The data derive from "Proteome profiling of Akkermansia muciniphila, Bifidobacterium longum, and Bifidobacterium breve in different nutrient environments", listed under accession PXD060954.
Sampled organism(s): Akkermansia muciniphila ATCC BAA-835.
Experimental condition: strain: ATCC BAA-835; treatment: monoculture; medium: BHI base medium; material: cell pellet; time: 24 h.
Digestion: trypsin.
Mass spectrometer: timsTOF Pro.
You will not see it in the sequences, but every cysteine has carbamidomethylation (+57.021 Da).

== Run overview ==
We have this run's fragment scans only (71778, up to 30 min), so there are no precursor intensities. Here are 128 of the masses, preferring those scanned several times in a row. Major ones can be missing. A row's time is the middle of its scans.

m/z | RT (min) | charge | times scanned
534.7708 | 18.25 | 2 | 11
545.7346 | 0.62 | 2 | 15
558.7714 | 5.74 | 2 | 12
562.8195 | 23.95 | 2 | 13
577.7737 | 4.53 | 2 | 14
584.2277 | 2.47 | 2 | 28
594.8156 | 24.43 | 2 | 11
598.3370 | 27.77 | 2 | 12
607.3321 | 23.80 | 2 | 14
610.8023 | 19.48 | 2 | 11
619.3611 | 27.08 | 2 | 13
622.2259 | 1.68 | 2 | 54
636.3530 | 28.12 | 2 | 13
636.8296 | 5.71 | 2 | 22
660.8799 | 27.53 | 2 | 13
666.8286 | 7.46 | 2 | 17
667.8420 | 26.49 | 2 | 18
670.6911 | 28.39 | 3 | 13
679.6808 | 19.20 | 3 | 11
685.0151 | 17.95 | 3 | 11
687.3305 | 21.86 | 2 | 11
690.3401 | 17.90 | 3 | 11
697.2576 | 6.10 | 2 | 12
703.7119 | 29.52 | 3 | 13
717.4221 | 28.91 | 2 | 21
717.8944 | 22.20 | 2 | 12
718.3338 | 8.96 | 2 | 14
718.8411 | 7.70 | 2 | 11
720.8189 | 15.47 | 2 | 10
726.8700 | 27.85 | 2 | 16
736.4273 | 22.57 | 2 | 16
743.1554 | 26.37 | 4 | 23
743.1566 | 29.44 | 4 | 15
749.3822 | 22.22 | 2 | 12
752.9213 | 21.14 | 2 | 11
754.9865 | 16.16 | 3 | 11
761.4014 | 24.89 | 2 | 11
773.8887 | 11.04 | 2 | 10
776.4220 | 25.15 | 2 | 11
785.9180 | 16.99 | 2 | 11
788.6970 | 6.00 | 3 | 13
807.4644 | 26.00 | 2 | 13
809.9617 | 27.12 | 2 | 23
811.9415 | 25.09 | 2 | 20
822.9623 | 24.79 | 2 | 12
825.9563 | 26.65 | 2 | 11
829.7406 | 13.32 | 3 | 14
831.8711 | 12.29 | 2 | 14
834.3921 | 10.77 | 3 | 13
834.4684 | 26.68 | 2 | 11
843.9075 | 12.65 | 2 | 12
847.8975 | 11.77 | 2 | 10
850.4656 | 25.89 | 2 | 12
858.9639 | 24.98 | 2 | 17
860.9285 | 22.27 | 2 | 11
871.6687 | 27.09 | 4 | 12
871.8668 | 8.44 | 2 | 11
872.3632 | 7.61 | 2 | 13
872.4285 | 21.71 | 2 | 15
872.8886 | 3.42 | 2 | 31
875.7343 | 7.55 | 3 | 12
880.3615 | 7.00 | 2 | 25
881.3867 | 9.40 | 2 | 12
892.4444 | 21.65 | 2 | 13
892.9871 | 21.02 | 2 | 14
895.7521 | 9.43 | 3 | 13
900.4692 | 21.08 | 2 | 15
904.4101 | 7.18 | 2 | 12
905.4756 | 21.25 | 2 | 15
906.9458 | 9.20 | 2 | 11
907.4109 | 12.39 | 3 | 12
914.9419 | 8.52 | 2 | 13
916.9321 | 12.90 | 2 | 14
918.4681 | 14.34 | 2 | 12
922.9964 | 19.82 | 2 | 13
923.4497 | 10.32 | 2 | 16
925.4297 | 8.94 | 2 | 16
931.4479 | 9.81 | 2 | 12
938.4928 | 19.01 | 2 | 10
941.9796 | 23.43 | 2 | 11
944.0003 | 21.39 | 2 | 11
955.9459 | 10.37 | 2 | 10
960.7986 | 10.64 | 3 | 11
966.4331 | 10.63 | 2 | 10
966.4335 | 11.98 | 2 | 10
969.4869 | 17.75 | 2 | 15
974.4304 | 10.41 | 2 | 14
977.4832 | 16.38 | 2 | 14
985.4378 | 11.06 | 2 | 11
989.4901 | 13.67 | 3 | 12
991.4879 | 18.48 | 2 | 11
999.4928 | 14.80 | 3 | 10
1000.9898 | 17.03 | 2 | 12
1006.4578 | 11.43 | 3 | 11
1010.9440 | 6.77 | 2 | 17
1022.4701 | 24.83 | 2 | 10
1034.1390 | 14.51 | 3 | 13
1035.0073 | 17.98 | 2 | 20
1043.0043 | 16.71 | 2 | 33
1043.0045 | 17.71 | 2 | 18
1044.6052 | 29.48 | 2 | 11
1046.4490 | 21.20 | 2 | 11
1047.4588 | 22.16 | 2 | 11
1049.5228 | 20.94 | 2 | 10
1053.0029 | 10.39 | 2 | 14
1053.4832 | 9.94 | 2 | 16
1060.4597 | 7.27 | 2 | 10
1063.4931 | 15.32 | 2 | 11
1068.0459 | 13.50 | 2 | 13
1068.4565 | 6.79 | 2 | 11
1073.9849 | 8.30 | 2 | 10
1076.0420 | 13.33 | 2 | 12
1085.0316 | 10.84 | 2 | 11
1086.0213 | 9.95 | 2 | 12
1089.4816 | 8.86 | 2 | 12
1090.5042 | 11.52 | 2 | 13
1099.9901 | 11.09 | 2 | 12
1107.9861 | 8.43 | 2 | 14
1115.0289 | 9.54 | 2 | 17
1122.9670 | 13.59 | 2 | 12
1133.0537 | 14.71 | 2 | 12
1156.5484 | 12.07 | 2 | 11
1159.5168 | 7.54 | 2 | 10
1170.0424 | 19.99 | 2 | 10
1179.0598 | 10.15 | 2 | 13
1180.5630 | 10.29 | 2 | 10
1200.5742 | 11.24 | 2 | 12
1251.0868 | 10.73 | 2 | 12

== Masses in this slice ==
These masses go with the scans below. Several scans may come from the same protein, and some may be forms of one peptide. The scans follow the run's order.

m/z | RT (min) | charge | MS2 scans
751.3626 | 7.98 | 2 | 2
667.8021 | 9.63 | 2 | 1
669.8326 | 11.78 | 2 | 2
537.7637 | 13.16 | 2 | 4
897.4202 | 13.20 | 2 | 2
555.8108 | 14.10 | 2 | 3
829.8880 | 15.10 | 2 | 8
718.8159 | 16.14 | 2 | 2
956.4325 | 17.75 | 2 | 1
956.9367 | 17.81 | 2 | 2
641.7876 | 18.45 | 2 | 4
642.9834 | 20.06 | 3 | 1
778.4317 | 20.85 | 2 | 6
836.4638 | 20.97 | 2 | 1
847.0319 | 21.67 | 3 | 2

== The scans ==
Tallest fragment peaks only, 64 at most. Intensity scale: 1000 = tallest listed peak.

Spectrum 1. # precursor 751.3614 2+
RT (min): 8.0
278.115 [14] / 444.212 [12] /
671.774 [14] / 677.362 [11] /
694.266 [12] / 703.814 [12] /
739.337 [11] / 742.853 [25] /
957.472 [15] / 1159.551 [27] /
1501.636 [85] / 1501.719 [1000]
Annotation: 444.212 b4; 739.337 b7; 742.853 precursor-NH3(2+); 957.472 y9; 1159.551 y11; 1501.719 precursor
Peptide: NEVTTGHSASIETR
ID confidence: 90%
Not ruled out: none
From: Outer membrane autotransporter barrel domain protein (Amuc_1114, B2UR55)

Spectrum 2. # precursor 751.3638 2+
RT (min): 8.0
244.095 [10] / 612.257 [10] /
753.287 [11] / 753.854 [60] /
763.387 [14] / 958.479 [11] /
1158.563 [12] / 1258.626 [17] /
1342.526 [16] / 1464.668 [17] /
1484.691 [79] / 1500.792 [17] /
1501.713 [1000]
Annotation: 244.095 b2; 763.387 y7; 1258.626 y12
Peptide: NEVTTGHSASIETR
ID confidence: 60%
Not ruled out: another sequence or form (confidence 40%)
From: Outer membrane autotransporter barrel domain protein (Amuc_1114, B2UR55), if the peptide is right

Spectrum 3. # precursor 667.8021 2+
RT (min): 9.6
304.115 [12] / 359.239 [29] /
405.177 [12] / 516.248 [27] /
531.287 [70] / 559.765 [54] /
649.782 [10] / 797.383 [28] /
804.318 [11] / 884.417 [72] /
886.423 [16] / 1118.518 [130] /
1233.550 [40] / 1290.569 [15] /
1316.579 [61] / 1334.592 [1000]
Annotation: 304.115 b3; 359.239 y3; 516.248 y9(2+); 531.287 y5; 559.765 y10(2+); 797.383 y7; 804.318 b7; 884.417 y8; 1118.518 y10; 1233.550 y11; 1334.592 precursor
Peptide: TDSFSEHGDLAR
ID confidence: 99%
Not ruled out: none
From: Outer membrane autotransporter barrel domain protein (Amuc_1114, B2UR55)

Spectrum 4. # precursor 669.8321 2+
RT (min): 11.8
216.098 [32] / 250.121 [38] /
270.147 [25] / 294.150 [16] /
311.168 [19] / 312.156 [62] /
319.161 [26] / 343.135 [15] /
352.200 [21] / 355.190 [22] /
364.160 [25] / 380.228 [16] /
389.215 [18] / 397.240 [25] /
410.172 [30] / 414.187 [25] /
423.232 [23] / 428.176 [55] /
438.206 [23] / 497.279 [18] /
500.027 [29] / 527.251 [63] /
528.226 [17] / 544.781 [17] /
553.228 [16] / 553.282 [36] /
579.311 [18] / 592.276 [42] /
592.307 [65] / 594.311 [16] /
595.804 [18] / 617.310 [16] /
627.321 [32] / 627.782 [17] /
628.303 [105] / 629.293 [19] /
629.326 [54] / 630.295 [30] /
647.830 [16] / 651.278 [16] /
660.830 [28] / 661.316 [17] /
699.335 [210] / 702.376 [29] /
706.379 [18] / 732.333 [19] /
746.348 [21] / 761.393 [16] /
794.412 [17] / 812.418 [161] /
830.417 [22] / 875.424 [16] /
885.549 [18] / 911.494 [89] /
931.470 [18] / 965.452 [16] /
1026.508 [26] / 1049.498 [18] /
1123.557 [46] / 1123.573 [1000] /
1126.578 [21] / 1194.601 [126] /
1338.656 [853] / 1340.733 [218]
Annotation: none
Peptide: unidentified

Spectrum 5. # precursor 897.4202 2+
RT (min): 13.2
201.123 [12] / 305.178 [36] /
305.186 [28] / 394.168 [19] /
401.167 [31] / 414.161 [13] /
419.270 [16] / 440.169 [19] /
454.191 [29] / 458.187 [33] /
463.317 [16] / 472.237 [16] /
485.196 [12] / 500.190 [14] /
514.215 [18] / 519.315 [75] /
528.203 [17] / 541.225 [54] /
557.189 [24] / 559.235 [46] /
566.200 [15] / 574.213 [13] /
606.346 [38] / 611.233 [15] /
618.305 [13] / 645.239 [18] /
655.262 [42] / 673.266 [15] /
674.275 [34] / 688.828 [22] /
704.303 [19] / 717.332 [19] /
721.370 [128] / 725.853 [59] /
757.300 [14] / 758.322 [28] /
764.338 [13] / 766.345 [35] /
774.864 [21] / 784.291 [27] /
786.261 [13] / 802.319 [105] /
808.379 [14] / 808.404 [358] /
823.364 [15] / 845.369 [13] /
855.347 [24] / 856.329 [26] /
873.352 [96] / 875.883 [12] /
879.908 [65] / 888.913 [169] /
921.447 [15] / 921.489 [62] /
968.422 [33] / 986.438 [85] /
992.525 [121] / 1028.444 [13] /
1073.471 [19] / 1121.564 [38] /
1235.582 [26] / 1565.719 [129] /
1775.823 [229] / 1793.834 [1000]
Annotation: none
Peptide: not identified
Part of the spectrum fits: DLDGGTNEALSNSTLSAK, 2+, precursor 896.92. Ions: 401.167 b4; 458.187 b5; 519.315 y5; 559.235 b6; 606.346 y6; 802.319 b8; 986.438 b10; 1073.471 b11

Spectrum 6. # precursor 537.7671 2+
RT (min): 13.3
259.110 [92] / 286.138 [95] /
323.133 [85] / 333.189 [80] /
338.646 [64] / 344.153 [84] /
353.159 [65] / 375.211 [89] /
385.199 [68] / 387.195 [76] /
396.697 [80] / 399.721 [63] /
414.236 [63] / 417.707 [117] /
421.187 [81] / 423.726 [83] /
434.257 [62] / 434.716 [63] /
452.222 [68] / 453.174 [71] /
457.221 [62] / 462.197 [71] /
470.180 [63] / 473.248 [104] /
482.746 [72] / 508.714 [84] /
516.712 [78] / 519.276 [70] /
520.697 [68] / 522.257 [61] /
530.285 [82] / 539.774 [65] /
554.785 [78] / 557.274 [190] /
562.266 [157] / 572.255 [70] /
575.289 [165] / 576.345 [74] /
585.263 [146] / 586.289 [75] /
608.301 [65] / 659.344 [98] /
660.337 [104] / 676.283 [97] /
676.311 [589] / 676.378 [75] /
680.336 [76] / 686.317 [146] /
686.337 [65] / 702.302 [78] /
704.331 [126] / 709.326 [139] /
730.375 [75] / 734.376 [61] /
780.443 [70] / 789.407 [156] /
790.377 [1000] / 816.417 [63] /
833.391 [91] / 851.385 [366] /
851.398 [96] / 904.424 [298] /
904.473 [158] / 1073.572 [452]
Annotation: 286.138 b3; 562.266 y4; 676.311 y5; 789.407 y6; 904.424 y7
Peptide: VADINWNSR
ID confidence: 99%
Not ruled out: none
From: Glycosyl transferase group 1 (Amuc_2088, B2UPL9)

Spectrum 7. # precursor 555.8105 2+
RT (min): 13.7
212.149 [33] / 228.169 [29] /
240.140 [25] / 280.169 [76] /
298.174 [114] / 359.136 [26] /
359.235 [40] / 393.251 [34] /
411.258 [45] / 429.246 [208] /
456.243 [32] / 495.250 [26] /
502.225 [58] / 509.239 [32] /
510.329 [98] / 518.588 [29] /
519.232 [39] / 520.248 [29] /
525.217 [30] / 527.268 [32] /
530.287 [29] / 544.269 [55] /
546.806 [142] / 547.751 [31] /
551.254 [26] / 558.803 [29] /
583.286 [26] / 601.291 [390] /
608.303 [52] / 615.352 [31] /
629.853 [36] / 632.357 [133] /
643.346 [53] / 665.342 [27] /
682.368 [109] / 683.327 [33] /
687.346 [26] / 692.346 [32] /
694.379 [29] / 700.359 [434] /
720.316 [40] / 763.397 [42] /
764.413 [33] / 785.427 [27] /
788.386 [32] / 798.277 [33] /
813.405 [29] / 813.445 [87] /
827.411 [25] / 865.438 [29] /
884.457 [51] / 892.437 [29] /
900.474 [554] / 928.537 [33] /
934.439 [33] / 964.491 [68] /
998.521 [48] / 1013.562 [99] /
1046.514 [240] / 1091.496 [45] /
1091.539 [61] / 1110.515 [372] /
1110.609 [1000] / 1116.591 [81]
Annotation: 280.169 b3-H2O; 298.174 b3; 393.251 b4-H2O; 411.258 b4; 429.246 y4; 510.329 b5; 544.269 y5; 546.806 precursor-H2O(2+); 583.286 y6-H2O; 601.291 y6; 682.368 b7; 683.327 y7-NH3; 700.359 y7; 813.445 y8; 900.474 y9; 964.491 b10; 1013.562 y10; 1110.609 precursor
Peptide: PLSIVGDGPQK
ID confidence: 99%
Not ruled out: none
From: Glycosyl transferase group 1 (Amuc_2088, B2UPL9)

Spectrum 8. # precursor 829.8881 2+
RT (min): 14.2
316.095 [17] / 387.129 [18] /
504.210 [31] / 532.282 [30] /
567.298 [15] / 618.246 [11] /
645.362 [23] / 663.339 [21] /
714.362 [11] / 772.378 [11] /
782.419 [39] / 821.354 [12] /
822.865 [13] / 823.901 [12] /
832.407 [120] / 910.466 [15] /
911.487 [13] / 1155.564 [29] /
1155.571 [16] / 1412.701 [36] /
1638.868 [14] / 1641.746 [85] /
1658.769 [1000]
Annotation: 316.095 b3-H2O; 387.129 b4-H2O; 504.210 b5; 532.282 y5; 618.246 b6; 645.362 y6; 663.339 y12(2+); 772.378 y14(2+); 782.419 y7; 1155.571 y10; 1412.701 y13; 1658.769 precursor
Peptide: DMSAVNMQHLNVSGR
ID confidence: 99%
Not ruled out: none
From: Outer membrane autotransporter barrel domain protein (Amuc_1114, B2UR55)

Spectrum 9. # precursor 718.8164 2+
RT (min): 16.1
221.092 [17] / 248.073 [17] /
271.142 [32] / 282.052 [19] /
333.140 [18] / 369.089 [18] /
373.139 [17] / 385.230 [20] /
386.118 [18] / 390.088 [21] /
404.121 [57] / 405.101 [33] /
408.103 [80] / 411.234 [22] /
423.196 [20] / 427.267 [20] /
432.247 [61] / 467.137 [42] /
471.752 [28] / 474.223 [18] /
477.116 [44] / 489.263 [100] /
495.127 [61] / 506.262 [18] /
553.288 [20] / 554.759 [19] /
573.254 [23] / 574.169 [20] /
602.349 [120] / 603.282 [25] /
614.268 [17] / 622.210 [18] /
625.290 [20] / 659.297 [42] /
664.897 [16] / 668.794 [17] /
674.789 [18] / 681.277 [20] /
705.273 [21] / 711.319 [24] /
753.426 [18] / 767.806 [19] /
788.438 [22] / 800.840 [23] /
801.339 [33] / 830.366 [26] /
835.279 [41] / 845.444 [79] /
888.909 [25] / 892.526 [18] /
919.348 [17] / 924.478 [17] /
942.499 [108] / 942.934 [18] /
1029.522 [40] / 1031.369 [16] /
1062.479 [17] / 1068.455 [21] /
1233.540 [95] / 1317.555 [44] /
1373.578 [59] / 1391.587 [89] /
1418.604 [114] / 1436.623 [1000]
Annotation: none
Peptide: no peptide assigned

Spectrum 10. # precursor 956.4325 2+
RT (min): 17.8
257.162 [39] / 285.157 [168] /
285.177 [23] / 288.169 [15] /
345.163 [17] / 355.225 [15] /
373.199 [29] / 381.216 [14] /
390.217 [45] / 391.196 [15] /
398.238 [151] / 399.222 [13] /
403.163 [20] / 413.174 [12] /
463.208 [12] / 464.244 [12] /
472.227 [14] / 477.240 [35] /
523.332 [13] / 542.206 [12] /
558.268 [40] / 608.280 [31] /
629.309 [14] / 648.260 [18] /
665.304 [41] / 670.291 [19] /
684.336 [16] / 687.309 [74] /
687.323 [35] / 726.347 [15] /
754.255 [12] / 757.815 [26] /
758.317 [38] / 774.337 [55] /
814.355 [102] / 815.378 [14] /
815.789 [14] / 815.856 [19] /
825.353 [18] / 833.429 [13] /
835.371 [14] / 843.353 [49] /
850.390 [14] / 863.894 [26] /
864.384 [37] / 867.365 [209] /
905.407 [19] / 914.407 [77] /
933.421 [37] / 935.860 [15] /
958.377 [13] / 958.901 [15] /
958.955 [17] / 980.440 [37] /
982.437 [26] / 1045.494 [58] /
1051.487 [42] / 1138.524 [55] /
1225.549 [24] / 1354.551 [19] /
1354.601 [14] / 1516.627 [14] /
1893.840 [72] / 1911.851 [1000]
Annotation: 257.162 a3; 285.157 b3; 381.216 b4-NH3; 390.217 y3; 398.238 b4; 403.163 int(ICE); 477.240 y4; 558.268 b5; 608.280 y5; 665.304 y6; 670.291 b6-NH3; 687.309 b6; 757.815 y14(2+); 758.317 y14(2+) M+1; 774.337 b7; 814.355 y15(2+); 843.353 b8-H2O; 863.894 y16(2+); 867.365 y8; 914.407 b9-H2O; 980.440 y9; 1045.494 b10; 1051.487 y10; 1138.524 y11; 1225.549 y12; 1354.601 y13; 1911.851 precursor
Peptide: NAVICESSAIDSGMSGWK
ID confidence: 99%
Not ruled out: none
From: Glycosyl transferase group 1 (Amuc_2088, B2UPL9)

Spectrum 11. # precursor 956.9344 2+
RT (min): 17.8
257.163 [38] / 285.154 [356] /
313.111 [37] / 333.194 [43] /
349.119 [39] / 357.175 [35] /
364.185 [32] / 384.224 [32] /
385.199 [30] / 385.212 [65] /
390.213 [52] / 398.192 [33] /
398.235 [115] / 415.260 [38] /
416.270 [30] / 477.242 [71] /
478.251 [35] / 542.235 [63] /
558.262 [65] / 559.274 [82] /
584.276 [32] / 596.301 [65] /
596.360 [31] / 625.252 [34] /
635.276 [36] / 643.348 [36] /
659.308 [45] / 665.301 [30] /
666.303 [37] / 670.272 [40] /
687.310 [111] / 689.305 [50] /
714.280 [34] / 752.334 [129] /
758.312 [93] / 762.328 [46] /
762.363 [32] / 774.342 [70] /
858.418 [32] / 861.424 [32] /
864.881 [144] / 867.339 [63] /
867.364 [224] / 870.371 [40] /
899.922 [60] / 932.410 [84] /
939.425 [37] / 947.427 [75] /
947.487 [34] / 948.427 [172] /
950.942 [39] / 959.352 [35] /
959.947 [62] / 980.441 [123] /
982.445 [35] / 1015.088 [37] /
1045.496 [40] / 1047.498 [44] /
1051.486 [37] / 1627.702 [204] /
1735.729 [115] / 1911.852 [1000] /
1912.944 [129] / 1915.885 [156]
Annotation: 257.163 a3; 285.154 b3; 333.194 y2; 390.213 y3; 398.235 b4; 477.242 y4; 558.262 b5; 665.301 y6; 666.303 y6 M+1; 687.310 b6; 752.334 y7; 774.342 b7; 867.364 y8; 932.410 b9; 947.427 precursor-H2O(2+); 980.441 y9; 1045.496 b10; 1051.486 y10; 1627.702 y15; 1911.852 precursor
Peptide: NAVICESSAIDSGMSGWK as its M+1 isotope
ID confidence: 99%
Not ruled out: none
From: Glycosyl transferase group 1 (Amuc_2088, B2UPL9)

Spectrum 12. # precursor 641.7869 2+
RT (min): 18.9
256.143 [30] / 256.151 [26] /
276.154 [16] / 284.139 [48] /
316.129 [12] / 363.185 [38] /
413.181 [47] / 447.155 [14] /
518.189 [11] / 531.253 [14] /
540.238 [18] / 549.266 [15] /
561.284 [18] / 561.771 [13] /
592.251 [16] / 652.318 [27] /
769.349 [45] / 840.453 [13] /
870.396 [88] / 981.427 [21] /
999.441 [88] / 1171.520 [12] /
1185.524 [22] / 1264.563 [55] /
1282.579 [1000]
Annotation: none
Peptide: unknown

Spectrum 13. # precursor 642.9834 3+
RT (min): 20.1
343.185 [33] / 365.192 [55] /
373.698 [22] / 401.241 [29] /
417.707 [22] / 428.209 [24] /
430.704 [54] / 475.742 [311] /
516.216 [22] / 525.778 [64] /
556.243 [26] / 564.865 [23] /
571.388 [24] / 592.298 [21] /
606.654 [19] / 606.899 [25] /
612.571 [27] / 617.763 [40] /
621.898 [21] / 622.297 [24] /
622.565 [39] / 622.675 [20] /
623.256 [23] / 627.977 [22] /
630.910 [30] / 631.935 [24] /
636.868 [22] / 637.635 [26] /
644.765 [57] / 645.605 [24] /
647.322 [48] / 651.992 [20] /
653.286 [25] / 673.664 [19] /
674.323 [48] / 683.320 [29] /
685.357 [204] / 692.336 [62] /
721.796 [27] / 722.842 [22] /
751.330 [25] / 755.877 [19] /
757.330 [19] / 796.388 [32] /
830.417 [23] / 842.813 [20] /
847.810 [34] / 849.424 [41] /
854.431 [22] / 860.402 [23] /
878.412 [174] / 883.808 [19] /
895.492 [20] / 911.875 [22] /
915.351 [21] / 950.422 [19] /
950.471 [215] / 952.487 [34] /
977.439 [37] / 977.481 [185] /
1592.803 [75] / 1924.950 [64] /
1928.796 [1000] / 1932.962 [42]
Annotation: 365.192 b3; 430.704 b7-H2O(2+); 475.742 y8(2+); 674.323 b6-H2O; 683.320 y5; 692.336 b6; 796.388 y6; 860.402 b7-H2O; 878.412 b7; 950.471 y8; 977.481 b8
Peptide: NHLPETWVPGIQFCTK
ID confidence: 90%
Not ruled out: none
From: Uncharacterized protein (Amuc_0702, B2UQ04)

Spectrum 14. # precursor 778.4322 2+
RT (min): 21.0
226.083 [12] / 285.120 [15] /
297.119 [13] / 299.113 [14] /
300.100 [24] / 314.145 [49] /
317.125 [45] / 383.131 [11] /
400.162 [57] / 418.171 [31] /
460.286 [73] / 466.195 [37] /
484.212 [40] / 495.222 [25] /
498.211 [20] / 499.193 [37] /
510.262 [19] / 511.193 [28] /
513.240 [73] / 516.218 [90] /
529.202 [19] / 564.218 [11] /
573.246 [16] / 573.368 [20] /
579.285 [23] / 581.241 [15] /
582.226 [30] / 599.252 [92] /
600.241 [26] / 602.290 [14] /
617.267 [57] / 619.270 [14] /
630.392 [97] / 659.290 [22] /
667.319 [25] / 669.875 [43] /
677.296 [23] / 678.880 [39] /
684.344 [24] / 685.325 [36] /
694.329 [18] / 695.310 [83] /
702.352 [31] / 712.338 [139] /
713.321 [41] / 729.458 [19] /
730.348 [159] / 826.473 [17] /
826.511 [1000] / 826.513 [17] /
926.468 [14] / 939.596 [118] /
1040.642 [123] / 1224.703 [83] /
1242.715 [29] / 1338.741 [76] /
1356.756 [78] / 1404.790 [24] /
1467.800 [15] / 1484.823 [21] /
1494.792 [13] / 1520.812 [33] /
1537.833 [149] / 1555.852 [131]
Annotation: 297.119 b3-NH3; 314.145 b3; 669.875 y12-H2O(2+); 678.880 y12(2+); 1224.703 y11-H2O; 1242.715 y11; 1338.741 y12-H2O; 1356.756 y12; 1467.800 y13-NH3; 1484.823 y13; 1555.852 precursor
Peptide: AQNWTLPVGITLSR
ID confidence: 25%
Not ruled out: another sequence or form (confidence 75%)
From: Outer membrane autotransporter barrel domain protein (Amuc_1114, B2UR55), if the peptide is right

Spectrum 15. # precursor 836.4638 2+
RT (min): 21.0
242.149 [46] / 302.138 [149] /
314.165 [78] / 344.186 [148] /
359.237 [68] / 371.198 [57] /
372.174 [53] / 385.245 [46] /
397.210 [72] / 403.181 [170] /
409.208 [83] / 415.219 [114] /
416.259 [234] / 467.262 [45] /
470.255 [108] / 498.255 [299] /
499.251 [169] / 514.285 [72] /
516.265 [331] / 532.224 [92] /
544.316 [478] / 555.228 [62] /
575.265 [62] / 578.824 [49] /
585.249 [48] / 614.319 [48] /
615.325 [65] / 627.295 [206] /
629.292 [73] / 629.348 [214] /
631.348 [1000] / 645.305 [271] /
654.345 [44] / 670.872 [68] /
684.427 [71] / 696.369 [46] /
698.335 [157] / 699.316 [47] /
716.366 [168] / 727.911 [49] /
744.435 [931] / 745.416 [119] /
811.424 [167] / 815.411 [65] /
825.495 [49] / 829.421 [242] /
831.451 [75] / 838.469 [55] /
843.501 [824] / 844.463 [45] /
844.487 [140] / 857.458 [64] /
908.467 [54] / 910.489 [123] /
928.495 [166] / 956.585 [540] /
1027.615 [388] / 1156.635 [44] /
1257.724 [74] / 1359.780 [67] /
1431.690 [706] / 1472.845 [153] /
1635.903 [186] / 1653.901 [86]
Annotation: 242.149 int(GIA); 314.165 b3; 359.237 y3; 397.210 b4-H2O; 403.181 int(TTEA); 415.219 b4; 416.259 y4; 498.255 b5-H2O; 516.265 b5; 544.316 y5; 578.824 y11(2+); 614.319 y6-NH3; 627.295 b6-H2O; 629.348 y12(2+); 631.348 y6; 645.305 b6; 670.872 y13-H2O(2+); 698.335 b7-H2O; 727.911 y14-NH3(2+); 744.435 y7; 811.424 b8-H2O; 825.495 y8-H2O; 829.421 b8; 843.501 y8; 910.489 b9-H2O; 928.495 b9; 956.585 y9; 1027.615 y10; 1257.724 y12
Peptide: AEITTEALVLSQGIAR
ID confidence: 99%
Not ruled out: none
From: Outer membrane autotransporter barrel domain protein (Amuc_1114, B2UR55)

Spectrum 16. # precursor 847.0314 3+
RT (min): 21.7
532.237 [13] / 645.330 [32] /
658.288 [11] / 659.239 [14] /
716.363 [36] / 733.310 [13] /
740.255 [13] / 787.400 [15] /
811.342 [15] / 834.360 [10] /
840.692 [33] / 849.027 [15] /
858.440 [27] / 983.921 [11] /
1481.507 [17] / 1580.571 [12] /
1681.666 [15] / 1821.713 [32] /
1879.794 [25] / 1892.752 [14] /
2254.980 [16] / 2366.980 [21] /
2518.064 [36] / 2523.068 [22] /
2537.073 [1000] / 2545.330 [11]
Annotation: none
Peptide: not identified

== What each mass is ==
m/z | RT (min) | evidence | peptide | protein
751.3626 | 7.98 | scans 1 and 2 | NEVTTGHSASIETR | Outer membrane autotransporter barrel domain protein (B2UR55)
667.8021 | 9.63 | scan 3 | TDSFSEHGDLAR | Outer membrane autotransporter barrel domain protein (B2UR55)
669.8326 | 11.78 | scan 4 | not assigned | -
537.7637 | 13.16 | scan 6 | VADINWNSR | Glycosyl transferase group 1 (B2UPL9)
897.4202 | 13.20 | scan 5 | not assigned | -
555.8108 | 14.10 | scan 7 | PLSIVGDGPQK | Glycosyl transferase group 1 (B2UPL9)
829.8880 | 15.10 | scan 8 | DMSAVNMQHLNVSGR | Outer membrane autotransporter barrel domain protein (B2UR55)
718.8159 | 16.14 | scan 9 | not assigned | -
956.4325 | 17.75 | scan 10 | NAVICESSAIDSGMSGWK | Glycosyl transferase group 1 (B2UPL9)
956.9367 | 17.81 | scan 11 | NAVICESSAIDSGMSGWK as its M+1 isotope | Glycosyl transferase group 1 (B2UPL9)
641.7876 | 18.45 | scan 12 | not assigned | -
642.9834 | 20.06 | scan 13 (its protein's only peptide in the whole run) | NHLPETWVPGIQFCTK | Uncharacterized protein (B2UQ04) (rests on one peptide)
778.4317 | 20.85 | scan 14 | AQNWTLPVGITLSR (only a guess) | Outer membrane autotransporter barrel domain protein (B2UR55), if the peptide is right
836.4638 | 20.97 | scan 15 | AEITTEALVLSQGIAR | Outer membrane autotransporter barrel domain protein (B2UR55)
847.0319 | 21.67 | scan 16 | not assigned | -

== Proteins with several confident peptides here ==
- Scans 1, 3, 8 and 15: 4 peptides of Outer membrane autotransporter barrel domain protein (Amuc_1114, B2UR55). These scans cover residues 89-103, 157-170, 303-318 and 1236-1247 of its 1358 residues. Scans 2 and 14 may belong here too.
- Scans 6, 7, 10 and 11: 3 peptides of Glycosyl transferase group 1 (Amuc_2088, B2UPL9). These scans cover residues 110-127, 213-223 and 326-334 of its 347 residues.